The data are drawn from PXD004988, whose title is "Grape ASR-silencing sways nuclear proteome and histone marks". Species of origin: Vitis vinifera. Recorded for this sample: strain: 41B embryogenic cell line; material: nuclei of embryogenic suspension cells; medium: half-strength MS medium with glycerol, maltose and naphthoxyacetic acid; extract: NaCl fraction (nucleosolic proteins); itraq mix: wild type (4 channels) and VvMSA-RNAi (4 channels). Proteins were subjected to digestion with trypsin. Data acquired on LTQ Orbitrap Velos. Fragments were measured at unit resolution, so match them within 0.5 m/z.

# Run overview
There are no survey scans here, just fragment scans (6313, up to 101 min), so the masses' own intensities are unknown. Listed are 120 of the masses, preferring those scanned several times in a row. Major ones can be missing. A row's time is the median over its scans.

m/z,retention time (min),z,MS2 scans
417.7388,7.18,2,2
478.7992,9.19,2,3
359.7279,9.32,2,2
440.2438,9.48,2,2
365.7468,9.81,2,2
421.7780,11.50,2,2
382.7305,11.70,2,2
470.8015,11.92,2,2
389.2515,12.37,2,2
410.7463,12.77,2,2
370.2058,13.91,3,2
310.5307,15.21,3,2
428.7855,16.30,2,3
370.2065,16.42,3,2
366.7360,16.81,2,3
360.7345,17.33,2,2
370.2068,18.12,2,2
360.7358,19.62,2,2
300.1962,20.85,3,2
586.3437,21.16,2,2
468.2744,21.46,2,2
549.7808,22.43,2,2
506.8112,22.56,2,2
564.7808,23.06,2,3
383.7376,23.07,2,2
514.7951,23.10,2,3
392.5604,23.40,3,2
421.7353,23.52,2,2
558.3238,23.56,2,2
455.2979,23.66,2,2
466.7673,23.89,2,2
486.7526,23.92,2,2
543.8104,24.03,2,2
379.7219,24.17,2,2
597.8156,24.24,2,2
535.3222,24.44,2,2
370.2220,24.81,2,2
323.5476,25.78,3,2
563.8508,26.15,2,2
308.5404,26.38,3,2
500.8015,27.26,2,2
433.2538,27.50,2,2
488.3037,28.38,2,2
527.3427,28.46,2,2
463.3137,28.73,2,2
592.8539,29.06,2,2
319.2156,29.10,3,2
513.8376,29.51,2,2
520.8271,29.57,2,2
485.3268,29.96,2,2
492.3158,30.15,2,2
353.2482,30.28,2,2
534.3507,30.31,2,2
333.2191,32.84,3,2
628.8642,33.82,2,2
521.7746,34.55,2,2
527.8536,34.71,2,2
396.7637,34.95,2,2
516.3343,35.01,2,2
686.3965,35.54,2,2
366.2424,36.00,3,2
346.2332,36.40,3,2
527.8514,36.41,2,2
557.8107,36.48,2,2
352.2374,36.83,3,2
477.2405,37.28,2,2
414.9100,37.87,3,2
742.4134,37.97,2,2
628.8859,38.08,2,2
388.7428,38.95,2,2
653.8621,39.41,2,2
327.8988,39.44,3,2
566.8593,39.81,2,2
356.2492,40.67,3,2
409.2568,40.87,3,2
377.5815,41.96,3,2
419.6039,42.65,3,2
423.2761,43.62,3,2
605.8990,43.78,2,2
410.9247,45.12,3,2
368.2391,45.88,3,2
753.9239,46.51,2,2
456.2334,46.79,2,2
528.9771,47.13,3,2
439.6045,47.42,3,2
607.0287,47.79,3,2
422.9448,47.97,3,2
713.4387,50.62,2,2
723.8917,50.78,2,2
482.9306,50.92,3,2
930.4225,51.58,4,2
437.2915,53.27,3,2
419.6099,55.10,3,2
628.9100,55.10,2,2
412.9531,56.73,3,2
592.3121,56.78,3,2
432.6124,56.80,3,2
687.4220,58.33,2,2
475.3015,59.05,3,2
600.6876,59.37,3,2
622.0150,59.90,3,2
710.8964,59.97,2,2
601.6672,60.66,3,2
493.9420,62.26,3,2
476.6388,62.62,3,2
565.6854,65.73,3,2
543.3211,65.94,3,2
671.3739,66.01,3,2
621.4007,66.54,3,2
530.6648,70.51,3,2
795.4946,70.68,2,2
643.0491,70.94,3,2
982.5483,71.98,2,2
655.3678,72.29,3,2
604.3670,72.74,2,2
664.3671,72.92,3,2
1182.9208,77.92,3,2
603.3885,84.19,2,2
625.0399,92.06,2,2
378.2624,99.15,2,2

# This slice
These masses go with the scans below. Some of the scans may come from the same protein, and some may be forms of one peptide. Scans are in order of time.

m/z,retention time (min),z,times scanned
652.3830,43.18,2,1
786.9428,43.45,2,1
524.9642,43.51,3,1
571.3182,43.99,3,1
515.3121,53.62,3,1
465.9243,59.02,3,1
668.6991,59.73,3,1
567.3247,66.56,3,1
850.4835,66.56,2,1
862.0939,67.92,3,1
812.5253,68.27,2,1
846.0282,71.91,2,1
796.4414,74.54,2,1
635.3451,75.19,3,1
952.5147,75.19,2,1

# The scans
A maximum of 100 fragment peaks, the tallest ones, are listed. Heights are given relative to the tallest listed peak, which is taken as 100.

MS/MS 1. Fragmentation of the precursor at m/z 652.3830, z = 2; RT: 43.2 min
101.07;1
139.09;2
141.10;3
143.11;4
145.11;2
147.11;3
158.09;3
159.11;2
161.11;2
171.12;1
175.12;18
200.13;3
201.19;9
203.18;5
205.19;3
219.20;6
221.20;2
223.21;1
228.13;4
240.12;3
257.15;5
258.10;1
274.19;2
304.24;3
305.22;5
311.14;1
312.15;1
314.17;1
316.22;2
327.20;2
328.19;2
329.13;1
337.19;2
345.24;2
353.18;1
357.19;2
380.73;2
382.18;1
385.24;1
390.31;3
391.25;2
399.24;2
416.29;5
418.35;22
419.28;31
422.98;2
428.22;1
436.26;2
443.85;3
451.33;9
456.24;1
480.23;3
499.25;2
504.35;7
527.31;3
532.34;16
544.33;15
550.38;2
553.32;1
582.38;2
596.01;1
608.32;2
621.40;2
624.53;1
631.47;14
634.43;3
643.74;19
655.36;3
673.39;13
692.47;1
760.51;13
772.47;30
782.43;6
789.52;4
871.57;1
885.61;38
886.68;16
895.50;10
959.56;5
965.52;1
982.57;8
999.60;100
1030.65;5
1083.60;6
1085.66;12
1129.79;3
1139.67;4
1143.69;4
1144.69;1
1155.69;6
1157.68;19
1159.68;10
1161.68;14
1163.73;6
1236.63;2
Peak annotations: 175.12 [y1], 416.29 [y4], 544.33 [y5], 673.39 [y6], 772.47 [y7], 885.61 [y8], 419.28 [b1], 532.34 [b2], 631.47 [b3], 760.51 [b4], 959.56 [b6], 1030.65 [b7], 1129.79 [b8], 158.09 [y1-NH3], 257.15 [y2-NH3], 327.20 [y3-H2O], 527.31 [y5-NH3], 655.36 [y6-H2O], 504.35 [a2], 643.74 [precursor-H2O²⁺], 886.68 [y8+i]
Peptide: (+304.21)-NIVEQAAVR
P(correct): 0.99
Other contenders: -

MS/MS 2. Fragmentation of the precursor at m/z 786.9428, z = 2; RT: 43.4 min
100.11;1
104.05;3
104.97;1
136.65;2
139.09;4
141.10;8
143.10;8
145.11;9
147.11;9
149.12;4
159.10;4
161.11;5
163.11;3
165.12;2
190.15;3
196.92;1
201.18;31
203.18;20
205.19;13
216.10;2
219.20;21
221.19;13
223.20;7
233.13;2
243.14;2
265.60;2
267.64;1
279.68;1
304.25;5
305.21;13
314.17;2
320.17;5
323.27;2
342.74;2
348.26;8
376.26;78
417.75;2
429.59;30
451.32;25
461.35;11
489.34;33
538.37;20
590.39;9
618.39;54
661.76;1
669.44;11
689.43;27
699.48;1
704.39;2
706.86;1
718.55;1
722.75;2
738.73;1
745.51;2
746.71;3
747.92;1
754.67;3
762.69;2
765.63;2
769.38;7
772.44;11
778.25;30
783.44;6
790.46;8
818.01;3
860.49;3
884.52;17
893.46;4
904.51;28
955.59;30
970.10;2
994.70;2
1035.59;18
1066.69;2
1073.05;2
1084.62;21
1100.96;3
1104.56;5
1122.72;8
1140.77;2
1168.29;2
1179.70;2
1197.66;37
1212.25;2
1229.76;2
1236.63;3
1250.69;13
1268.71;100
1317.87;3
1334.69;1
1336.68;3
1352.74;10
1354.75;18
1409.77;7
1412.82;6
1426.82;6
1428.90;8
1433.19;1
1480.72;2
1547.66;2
Peak annotations: 451.32 [y1], 538.37 [y2], 669.44 [y3], 783.44 [y4], 884.52 [y5], 955.59 [y6], 1084.62 [y7], 1197.66 [y8], 376.26 [b1], 489.34 [b2], 618.39 [b3], 689.43 [b4], 790.46 [b5], 904.51 [b6], 1035.59 [b7], 1122.72 [b8], 772.44 [b5-H2O], 1104.56 [b8-H2O], 348.26 [a1], 461.35 [a2], 590.39 [a3], 778.25 [precursor-H2O²⁺], 104.05 [M immonium]
Peptide: (+304.21)-ALEATNMSK(+304.21)
P(correct): 0.99
Other contenders: -

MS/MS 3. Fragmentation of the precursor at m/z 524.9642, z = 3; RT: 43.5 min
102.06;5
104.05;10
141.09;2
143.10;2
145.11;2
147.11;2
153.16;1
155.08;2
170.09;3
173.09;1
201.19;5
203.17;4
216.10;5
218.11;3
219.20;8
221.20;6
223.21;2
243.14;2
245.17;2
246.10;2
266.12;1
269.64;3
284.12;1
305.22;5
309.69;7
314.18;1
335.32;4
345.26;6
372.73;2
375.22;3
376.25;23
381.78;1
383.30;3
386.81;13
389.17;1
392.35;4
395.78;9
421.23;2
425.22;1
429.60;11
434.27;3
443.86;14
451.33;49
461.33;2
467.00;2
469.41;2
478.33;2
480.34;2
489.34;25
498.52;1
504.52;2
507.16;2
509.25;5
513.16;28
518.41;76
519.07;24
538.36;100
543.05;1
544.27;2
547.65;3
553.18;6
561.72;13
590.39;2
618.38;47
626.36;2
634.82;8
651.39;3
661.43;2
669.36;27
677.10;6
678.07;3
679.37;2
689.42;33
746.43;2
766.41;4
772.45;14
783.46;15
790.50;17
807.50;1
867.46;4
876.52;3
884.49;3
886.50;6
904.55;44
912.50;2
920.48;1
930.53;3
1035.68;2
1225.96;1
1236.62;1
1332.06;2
Same neutral mass as scan 2, at another charge and at about the same time. Shared peaks include that scan's b5, b6, b7, y1, y2, y3, y4 and y5.
Peak annotations: 451.33 [y1], 538.36 [y2], 269.64 [y2²⁺], 669.36 [y3], 335.32 [y3²⁺], 783.46 [y4], 392.35 [y4²⁺], 884.49 [y5], 376.25 [b1], 489.34 [b2], 618.38 [b3], 689.42 [b4], 345.26 [b4²⁺], 790.50 [b5], 395.78 [b5²⁺], 904.55 [b6], 1035.68 [b7], 518.41 [b7²⁺], 561.72 [b8²⁺], 651.39 [y3-H2O], 766.41 [y4-NH3], 383.30 [y4-H2O²⁺], 867.46 [y5-NH3], 469.41 [y6-H2O²⁺], 772.45 [b5-H2O], 386.81 [b5-H2O²⁺], 886.50 [b6-H2O], 443.86 [b6-H2O²⁺], 509.25 [b7-H2O²⁺], 519.07 [precursor-H2O³⁺], 104.05 [M immonium]
Peptide: (+304.21)-ALEATNMSK(+304.21)
P(correct): 0.99
Other contenders: -

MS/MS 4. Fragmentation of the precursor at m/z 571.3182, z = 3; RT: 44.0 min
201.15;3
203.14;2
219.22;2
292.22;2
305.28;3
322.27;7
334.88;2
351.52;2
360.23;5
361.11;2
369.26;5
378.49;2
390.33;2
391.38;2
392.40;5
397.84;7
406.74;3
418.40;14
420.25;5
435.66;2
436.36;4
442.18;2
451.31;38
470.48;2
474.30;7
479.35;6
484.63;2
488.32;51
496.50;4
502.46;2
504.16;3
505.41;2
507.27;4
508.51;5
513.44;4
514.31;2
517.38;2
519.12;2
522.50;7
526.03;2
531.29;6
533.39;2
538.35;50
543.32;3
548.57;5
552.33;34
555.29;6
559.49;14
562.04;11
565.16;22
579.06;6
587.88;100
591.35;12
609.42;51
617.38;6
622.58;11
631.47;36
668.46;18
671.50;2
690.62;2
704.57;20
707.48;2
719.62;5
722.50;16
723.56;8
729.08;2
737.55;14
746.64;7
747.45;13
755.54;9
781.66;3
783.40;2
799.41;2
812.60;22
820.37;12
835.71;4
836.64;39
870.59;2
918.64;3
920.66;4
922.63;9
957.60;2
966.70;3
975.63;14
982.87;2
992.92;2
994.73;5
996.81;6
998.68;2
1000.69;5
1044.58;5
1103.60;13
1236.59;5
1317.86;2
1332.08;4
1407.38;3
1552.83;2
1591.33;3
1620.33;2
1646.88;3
Peak annotations: 451.31 [y1], 538.35 [y2], 609.42 [y3], 305.28 [y3²⁺], 737.55 [y4], 1044.58 [y7], 392.40 [b1], 555.29 [b2], 668.46 [b3], 755.54 [b4], 812.60 [b5], 406.74 [b5²⁺], 975.63 [b6], 488.32 [b6²⁺], 1103.60 [b7], 552.33 [b7²⁺], 587.88 [b8²⁺], 631.47 [b9²⁺], 591.35 [y3-H2O], 622.58 [b9-H2O²⁺]
Peptide: (+304.21)-SYISGYQASK(+304.21)
P(correct): 0.99
Other contenders: -

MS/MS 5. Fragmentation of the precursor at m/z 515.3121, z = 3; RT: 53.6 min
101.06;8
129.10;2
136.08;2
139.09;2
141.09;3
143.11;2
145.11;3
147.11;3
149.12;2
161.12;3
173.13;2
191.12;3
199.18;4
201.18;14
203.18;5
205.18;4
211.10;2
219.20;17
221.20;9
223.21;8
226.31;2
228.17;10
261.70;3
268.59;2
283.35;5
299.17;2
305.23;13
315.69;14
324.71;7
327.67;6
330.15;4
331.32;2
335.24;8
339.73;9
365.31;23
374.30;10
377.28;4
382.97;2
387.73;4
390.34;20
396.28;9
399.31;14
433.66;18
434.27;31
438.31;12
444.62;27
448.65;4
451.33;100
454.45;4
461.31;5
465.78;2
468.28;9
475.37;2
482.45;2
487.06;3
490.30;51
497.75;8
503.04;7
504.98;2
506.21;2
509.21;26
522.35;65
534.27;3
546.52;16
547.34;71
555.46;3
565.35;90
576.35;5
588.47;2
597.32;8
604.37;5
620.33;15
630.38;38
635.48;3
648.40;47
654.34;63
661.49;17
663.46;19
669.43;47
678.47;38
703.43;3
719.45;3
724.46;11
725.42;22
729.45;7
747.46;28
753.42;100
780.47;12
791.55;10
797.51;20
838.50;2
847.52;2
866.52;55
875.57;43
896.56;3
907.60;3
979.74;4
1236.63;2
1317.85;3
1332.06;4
Peak annotations: 451.33 [y1], 226.31 [y1²⁺], 522.35 [y2], 261.70 [y2²⁺], 669.43 [y3], 335.24 [y3²⁺], 797.51 [y4], 399.31 [y4²⁺], 896.56 [y5], 434.27 [b1], 648.40 [b3], 747.46 [b4], 374.30 [b4²⁺], 875.57 [b5], 438.31 [b5²⁺], 780.47 [y4-NH3], 490.30 [y6-H2O²⁺], 630.38 [b3-H2O], 729.45 [b4-H2O], 365.31 [b4-H2O²⁺], 620.33 [a3], 547.34 [b2 or b7²⁺]
Peptide: (+304.21)-EITVQFAK(+304.21)
P(correct): 0.98
Other contenders: -

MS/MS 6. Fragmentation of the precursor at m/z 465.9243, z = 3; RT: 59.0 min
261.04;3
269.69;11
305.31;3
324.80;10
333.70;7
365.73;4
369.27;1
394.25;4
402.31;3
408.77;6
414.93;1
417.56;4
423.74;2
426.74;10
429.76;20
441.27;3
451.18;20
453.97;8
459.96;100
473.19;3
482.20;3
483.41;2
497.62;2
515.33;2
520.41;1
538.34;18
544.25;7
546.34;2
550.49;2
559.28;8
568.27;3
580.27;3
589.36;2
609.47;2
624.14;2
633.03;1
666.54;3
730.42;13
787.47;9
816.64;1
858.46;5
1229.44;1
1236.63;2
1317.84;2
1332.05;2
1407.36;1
Peak annotations: 451.18 [y1], 538.34 [y2], 269.69 [y2²⁺], 609.47 [y3], 305.31 [y3²⁺], 666.54 [y4], 333.70 [y4²⁺], 426.74 [y5²⁺], 568.27 [y8²⁺], 261.04 [b2], 544.25 [b5], 730.42 [b6], 365.73 [b6²⁺], 787.47 [b7], 394.25 [b7²⁺], 858.46 [b8], 429.76 [b8²⁺], 473.19 [b9²⁺], 324.80 [y4-H2O²⁺], 559.28 [y8-H2O²⁺], 459.96 [precursor-H2O³⁺]
Peptide: MEGLLWGASK(+304.21)
P(correct): 0.99
Other contenders: -

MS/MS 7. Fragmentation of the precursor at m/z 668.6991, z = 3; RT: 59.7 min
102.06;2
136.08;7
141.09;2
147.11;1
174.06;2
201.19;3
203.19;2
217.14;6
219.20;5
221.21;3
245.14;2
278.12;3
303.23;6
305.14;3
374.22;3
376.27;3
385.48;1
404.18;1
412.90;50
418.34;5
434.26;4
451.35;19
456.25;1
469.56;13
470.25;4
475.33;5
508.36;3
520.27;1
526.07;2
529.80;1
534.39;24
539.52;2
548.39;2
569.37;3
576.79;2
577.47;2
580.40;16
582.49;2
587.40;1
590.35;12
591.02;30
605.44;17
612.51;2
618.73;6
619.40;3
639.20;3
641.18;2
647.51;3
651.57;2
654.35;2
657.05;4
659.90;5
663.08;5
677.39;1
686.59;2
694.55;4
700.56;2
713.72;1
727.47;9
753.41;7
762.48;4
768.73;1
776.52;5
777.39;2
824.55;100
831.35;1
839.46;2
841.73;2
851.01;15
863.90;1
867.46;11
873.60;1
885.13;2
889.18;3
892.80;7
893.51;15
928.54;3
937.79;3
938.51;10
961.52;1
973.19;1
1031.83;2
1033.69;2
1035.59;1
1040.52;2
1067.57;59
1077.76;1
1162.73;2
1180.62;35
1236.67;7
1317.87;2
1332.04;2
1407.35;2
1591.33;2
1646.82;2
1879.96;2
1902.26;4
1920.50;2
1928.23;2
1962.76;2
Peak annotations: 451.35 [y1], 580.40 [y2], 727.47 [y3], 824.55 [y4], 412.90 [y4²⁺], 569.37 [y7²⁺], 475.33 [b2], 590.35 [b3], 753.41 [b4], 867.46 [b5], 938.51 [b6], 1067.57 [b7], 1180.62 [b8], 591.02 [b8²⁺], 469.56 [y5²⁺ or b6²⁺], 136.08 [Y immonium]
Peptide: (+304.21)-GIDYNAEIPFEK(+304.21)
P(correct): 0.99
Other contenders: -

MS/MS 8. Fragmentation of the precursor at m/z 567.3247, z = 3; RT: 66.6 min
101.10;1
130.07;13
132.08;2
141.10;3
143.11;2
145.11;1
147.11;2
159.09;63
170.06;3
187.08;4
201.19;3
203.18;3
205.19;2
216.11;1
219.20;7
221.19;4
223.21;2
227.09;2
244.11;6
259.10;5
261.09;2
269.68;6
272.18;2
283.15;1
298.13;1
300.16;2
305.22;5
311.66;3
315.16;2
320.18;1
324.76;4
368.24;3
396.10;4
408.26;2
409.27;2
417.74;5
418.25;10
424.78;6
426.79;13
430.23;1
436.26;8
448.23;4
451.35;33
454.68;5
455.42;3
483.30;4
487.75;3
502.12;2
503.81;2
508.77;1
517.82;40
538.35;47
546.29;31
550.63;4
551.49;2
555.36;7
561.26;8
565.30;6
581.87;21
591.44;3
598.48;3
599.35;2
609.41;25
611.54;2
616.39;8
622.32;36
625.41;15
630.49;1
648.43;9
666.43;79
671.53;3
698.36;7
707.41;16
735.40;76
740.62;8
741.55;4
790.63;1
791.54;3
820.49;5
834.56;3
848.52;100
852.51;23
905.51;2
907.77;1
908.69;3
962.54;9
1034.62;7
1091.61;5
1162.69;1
Relative to scan 6, the neutral mass is about 304.20 Da heavier. Recurring here: that scan's y1, y2, y2²⁺, y3, y3²⁺, y4 and y5²⁺. Moved by the same mass, divided by the ion's charge: that scan's b2 to 565.30, b5 to 848.52, b6 to 1034.62, b6²⁺ to 517.82, b7 to 1091.61.
Peak annotations: 451.35 [y1], 538.35 [y2], 269.68 [y2²⁺], 609.41 [y3], 305.22 [y3²⁺], 666.43 [y4], 852.51 [y5], 426.79 [y5²⁺], 483.30 [y6²⁺], 436.26 [b1], 565.30 [b2], 622.32 [b3], 735.40 [b4], 848.52 [b5], 424.78 [b5²⁺], 1034.62 [b6], 517.82 [b6²⁺], 1091.61 [b7], 546.29 [b7²⁺], 1162.69 [b8], 581.87 [b8²⁺], 625.41 [b9²⁺], 591.44 [y3-H2O], 648.43 [y4-H2O], 616.39 [b9-H2O²⁺], 707.41 [a4], 159.09 [W immonium]
Peptide: (+304.21)-MEGLLWGASK(+304.21)
P(correct): 0.99
Other contenders: -

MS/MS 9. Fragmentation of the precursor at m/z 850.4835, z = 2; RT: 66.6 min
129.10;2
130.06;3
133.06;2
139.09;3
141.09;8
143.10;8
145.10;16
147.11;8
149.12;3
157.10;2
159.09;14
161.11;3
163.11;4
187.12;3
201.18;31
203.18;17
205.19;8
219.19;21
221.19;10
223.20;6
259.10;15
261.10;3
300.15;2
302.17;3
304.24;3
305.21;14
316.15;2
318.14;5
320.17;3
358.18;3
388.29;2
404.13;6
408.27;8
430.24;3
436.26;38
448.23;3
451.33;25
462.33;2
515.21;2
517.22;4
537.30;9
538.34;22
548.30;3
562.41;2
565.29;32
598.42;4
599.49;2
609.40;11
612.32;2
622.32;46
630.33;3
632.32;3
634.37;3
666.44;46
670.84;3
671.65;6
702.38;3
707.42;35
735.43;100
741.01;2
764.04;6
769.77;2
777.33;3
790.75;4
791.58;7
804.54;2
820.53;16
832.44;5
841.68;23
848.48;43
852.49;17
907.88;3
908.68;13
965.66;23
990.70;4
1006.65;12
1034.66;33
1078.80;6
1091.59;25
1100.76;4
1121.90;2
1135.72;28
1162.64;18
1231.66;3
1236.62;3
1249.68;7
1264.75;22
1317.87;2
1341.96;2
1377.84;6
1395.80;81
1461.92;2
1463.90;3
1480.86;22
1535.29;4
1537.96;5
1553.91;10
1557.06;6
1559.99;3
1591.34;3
The same neutral mass as scan 8, at another charge and at about the same time. Shared peaks include that scan's b6, b7, b8, y1, y2, y3, y4 and y5.
Peak annotations: 451.33 [y1], 538.34 [y2], 609.40 [y3], 666.44 [y4], 852.49 [y5], 965.66 [y6], 1078.80 [y7], 1135.72 [y8], 1264.75 [y9], 436.26 [b1], 565.29 [b2], 622.32 [b3], 735.43 [b4], 848.48 [b5], 1034.66 [b6], 1091.59 [b7], 1162.64 [b8], 1249.68 [b9], 1231.66 [b9-H2O], 408.27 [a1], 537.30 [a2], 707.42 [a4], 820.53 [a5], 1006.65 [a6], 841.68 [precursor-H2O²⁺], 159.09 [W immonium]
Peptide: (+304.21)-MEGLLWGASK(+304.21)
P(correct): 0.99
Other contenders: -

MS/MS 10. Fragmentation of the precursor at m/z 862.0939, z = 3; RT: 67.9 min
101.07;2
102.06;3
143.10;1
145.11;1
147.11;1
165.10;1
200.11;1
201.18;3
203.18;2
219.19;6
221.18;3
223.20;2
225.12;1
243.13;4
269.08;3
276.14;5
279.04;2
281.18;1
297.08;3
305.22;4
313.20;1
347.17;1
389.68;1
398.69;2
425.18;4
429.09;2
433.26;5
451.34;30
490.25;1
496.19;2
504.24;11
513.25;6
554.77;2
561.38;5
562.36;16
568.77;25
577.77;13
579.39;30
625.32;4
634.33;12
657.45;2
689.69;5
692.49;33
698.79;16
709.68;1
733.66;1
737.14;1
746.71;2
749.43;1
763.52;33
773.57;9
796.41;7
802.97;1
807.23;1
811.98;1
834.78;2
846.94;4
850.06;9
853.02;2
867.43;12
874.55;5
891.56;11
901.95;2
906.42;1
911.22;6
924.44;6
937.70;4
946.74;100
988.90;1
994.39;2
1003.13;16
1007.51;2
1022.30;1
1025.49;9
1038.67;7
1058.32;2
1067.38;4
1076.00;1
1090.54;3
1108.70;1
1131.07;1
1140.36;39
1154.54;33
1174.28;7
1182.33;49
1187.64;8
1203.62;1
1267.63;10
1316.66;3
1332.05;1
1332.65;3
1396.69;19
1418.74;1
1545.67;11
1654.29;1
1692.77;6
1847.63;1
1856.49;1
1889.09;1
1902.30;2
Peak annotations: 451.34 [y1], 579.39 [y2], 692.49 [y3], 763.52 [y4], 891.56 [y5], 1038.67 [y6], 1187.64 [y7], 1316.66 [y8], 433.26 [b1], 796.41 [b4], 398.69 [b4²⁺], 867.43 [b5], 924.44 [b6], 1025.49 [b7], 513.25 [b7²⁺], 1154.54 [b8], 577.77 [b8²⁺], 1267.63 [b9], 634.33 [b9²⁺], 1396.69 [b10], 698.79 [b10²⁺], 1545.67 [b11], 773.57 [b11²⁺], 1692.77 [b12], 846.94 [b12²⁺], 946.74 [b14²⁺], 1003.13 [b15²⁺], 561.38 [y2-H2O], 874.55 [y5-NH3], 850.06 [y12-H2O²⁺], 1007.51 [b7-H2O], 568.77 [b8-H2O²⁺], 625.32 [b9-H2O²⁺], 562.36 [b2-H2O or y2-NH3]
Peptide: (+304.21)-QM(+15.99)DTAGTELEC(+45.99)FQALQK(+304.21) picked at isotope +1
P(correct): 0.99
Other contenders: -

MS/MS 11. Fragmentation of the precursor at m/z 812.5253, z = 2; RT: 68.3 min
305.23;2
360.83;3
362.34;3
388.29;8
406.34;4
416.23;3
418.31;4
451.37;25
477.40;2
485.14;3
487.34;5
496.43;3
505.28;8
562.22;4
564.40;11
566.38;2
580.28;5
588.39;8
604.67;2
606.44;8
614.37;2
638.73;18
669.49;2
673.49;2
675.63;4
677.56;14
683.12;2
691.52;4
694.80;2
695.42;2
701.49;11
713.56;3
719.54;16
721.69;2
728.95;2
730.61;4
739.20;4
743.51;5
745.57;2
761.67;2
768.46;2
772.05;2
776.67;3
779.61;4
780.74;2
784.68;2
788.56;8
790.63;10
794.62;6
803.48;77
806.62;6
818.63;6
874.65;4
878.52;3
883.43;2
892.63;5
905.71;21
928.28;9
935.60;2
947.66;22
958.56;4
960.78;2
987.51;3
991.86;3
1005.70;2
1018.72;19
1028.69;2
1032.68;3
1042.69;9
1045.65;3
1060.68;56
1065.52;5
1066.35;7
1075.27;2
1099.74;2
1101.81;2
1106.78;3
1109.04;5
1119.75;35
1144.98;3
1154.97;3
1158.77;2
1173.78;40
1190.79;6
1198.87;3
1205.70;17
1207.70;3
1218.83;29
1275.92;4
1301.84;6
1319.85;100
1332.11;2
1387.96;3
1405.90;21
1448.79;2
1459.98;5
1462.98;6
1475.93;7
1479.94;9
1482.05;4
Peak annotations: 451.37 [y1], 564.40 [y2], 677.56 [y3], 806.62 [y4], 905.71 [y5], 1018.72 [y6], 1119.75 [y7], 1218.83 [y8], 406.34 [b1], 505.28 [b2], 606.44 [b3], 719.54 [b4], 818.63 [b5], 947.66 [b6], 1060.68 [b7], 1173.78 [b8], 788.56 [y4-H2O], 1101.81 [y7-H2O], 487.34 [b2-H2O], 588.39 [b3-H2O], 701.49 [b4-H2O], 1042.69 [b7-H2O], 477.40 [a2], 691.52 [a4], 790.63 [a5], 1032.68 [a7], 803.48 [precursor-H2O²⁺]
Peptide: (+304.21)-TVTIVELIK(+304.21)
P(correct): 0.99
Other contenders: -

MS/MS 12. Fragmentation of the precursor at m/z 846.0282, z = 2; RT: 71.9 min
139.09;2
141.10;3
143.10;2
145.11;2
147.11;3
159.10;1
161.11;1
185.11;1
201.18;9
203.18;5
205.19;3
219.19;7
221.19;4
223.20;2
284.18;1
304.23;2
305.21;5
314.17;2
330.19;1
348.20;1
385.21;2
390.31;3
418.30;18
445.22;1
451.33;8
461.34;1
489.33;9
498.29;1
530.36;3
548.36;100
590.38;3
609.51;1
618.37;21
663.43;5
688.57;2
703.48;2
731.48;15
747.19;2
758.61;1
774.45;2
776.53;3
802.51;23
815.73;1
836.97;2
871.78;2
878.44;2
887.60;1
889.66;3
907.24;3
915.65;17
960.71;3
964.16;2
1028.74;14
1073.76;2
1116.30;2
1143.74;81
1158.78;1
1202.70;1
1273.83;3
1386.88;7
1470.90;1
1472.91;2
Peak annotations: 451.33 [y1], 548.36 [y2], 663.43 [y3], 776.53 [y4], 889.66 [y5], 960.71 [y6], 1273.83 [y9], 418.30 [b1], 489.33 [b2], 618.37 [b3], 731.48 [b4], 802.51 [b5], 915.65 [b6], 1028.74 [b7], 1143.74 [b8], 530.36 [y2-H2O], 390.31 [a1], 590.38 [a3], 703.48 [a4]
Peptide: (+304.21)-LAELALIDPK(+304.21)
P(correct): 0.99
Other contenders: -

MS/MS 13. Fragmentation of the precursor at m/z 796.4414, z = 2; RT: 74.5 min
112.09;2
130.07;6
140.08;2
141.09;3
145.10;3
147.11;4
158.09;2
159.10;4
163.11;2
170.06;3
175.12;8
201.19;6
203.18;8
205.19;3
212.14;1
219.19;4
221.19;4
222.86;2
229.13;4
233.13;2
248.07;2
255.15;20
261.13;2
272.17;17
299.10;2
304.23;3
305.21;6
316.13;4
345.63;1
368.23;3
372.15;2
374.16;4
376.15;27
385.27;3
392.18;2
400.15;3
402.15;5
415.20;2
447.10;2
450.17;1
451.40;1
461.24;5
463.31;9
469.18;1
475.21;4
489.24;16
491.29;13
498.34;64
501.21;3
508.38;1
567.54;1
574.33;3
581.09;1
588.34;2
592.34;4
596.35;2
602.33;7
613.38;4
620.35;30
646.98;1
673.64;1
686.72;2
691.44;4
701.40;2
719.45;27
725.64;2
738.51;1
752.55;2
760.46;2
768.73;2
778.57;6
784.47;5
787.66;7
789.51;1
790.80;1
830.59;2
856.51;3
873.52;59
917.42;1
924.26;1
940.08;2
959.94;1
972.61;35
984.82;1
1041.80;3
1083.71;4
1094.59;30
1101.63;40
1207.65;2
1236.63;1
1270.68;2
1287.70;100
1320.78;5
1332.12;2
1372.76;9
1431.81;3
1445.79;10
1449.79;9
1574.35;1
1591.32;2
Peak annotations: 175.12 [y1], 272.17 [y2], 385.27 [y3], 498.34 [y4], 613.38 [y5], 873.52 [y7], 972.61 [y8], 1101.63 [y9], 491.29 [b1], 620.35 [b2], 719.45 [b3], 1094.59 [b6], 1207.65 [b7], 1320.78 [b8], 255.15 [y2-NH3], 368.23 [y3-NH3], 856.51 [y7-NH3], 1083.71 [y9-H2O], 602.33 [b2-H2O], 463.31 [a1], 592.34 [a2], 691.44 [a3], 787.66 [precursor-H2O²⁺], 159.10 [W immonium]
Peptide: (+304.21)-WEVPYDLLPR
P(correct): 0.99
Other contenders: -

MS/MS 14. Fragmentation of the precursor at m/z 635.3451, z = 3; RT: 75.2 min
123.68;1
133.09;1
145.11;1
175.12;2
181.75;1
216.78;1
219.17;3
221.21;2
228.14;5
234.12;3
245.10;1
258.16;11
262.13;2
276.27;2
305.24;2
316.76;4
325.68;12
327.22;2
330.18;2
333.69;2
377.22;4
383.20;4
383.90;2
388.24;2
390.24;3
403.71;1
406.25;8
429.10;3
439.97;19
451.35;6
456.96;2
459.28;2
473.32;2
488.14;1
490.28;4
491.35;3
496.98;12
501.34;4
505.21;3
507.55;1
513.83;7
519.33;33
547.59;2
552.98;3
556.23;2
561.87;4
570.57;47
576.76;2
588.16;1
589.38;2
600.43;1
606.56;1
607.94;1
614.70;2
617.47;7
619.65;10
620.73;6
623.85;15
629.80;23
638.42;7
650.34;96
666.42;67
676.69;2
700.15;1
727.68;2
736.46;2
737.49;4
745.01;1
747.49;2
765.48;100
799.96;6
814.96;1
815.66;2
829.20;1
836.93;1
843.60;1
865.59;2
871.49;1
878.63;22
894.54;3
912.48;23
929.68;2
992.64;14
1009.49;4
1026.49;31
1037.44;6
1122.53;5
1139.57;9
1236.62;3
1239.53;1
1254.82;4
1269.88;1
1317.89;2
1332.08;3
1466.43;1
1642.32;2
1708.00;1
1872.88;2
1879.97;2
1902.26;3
Peak annotations: 390.24 [y3], 650.34 [y5], 325.68 [y5²⁺], 383.20 [y6²⁺], 912.48 [y7], 456.96 [y7²⁺], 1026.49 [y8], 513.83 [y8²⁺], 1139.57 [y9], 406.25 [b1], 519.33 [b2], 666.42 [b3], 765.48 [b4], 878.63 [b5], 439.97 [b5²⁺], 992.64 [b6], 496.98 [b6²⁺], 1254.82 [b8], 865.59 [b12²⁺], 258.16 [y2-H2O], 1009.49 [y8-NH3], 501.34 [b2-H2O], 747.49 [b4-H2O], 1236.62 [b8-H2O], 638.42 [a3], 737.49 [a4], 570.57 [b7²⁺ or y9²⁺], 619.65 [y10²⁺ or b8-NH3²⁺], 629.80 [precursor-H2O³⁺]
Peptide: (+304.21)-TLFVINFDPYNTR
P(correct): 0.99
Other contenders: -

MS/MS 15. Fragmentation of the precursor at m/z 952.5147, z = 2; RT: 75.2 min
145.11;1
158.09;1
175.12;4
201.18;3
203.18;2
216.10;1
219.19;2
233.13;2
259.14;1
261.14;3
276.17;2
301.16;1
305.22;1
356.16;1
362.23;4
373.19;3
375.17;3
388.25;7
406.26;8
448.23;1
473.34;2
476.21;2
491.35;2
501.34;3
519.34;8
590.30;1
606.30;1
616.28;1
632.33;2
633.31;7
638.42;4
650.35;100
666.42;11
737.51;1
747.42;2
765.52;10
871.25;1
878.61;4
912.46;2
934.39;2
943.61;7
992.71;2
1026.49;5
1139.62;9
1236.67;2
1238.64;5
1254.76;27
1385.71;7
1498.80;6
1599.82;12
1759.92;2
The same neutral mass as scan 14, at another charge and at about the same time. Shared peaks include that scan's b3, b4, b5, b6, b8, y5, y8 and y9.
Peak annotations: 175.12 [y1], 276.17 [y2], 650.35 [y5], 1026.49 [y8], 1139.62 [y9], 1238.64 [y10], 1385.71 [y11], 1498.80 [y12], 406.26 [b1], 519.34 [b2], 666.42 [b3], 765.52 [b4], 878.61 [b5], 992.71 [b6], 1254.76 [b8], 373.19 [y3-NH3], 633.31 [y5-NH3], 501.34 [b2-H2O], 1236.67 [b8-H2O], 491.35 [a2], 638.42 [a3], 943.61 [precursor-H2O²⁺]
Peptide: (+304.21)-TLFVINFDPYNTR
P(correct): 0.99
Other contenders: -

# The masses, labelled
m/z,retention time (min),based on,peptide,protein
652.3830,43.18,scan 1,(+304.21)-NIVEQAAVR,40S ribosomal protein S26 (D7T4E4)
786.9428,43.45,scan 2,(+304.21)-ALEATNMSK(+304.21),Serine/arginine-rich splicing factor RS40 (A0A438GWM5)
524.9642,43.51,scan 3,(+304.21)-ALEATNMSK(+304.21),Serine/arginine-rich splicing factor RS40 (A0A438GWM5)
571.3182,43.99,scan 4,(+304.21)-SYISGYQASK(+304.21),Translation elongation factor EF1B beta/delta subunit guanine nucleotide exchange domain-containing protein (A0ABY9DLI0)
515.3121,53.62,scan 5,(+304.21)-EITVQFAK(+304.21),RRM domain-containing protein (D7TR31)
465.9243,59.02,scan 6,MEGLLWGASK(+304.21),Translation elongation factor EF1B beta/delta subunit guanine nucleotide exchange domain-containing protein (A0ABY9DLI0)
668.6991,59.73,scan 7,(+304.21)-GIDYNAEIPFEK(+304.21),Cell division cycle 5-like protein (A0ABY9D703)
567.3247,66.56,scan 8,(+304.21)-MEGLLWGASK(+304.21),Translation elongation factor EF1B beta/delta subunit guanine nucleotide exchange domain-containing protein (A0ABY9DLI0)
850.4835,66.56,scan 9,(+304.21)-MEGLLWGASK(+304.21),Translation elongation factor EF1B beta/delta subunit guanine nucleotide exchange domain-containing protein (A0ABY9DLI0)
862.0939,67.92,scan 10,(+304.21)-QM(+15.99)DTAGTELEC(+45.99)FQALQK(+304.21) picked at isotope +1,Cell division cycle 5-like protein (A0ABY9D703)
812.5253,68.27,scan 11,(+304.21)-TVTIVELIK(+304.21),Monooxygenase 3 (A0A438ETS1)
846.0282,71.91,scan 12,(+304.21)-LAELALIDPK(+304.21),Putative transcription factor PosF21 (A0A438HVY6)
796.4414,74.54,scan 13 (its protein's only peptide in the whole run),(+304.21)-WEVPYDLLPR,Alpha-xylosidase 1 (A0ABY9BC27) (rests on one peptide)
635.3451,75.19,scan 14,(+304.21)-TLFVINFDPYNTR,Serine/arginine-rich splicing factor RS40 (A0A438GWM5)
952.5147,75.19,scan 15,(+304.21)-TLFVINFDPYNTR,Serine/arginine-rich splicing factor RS40 (A0A438GWM5)

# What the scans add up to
- Scans 2, 3, 14 and 15: 2 peptides of Serine/arginine-rich splicing factor RS40 (RS40_0, A0A438GWM5). These scans cover residues 335-347 and 384-392 of its 748 residues.
- Scans 4, 6, 8 and 9: 2 peptides of Translation elongation factor EF1B beta/delta subunit guanine nucleotide exchange domain-containing protein (VitviT2T_025689, A0ABY9DLI0). These scans cover residues 106-115 and 250-259 of its 324 residues.
- Scans 7 and 10: 2 peptides of Cell division cycle 5-like protein (VitviT2T_021453, A0ABY9D703). These scans cover residues 206-217 and 745-761 of its 1012 residues.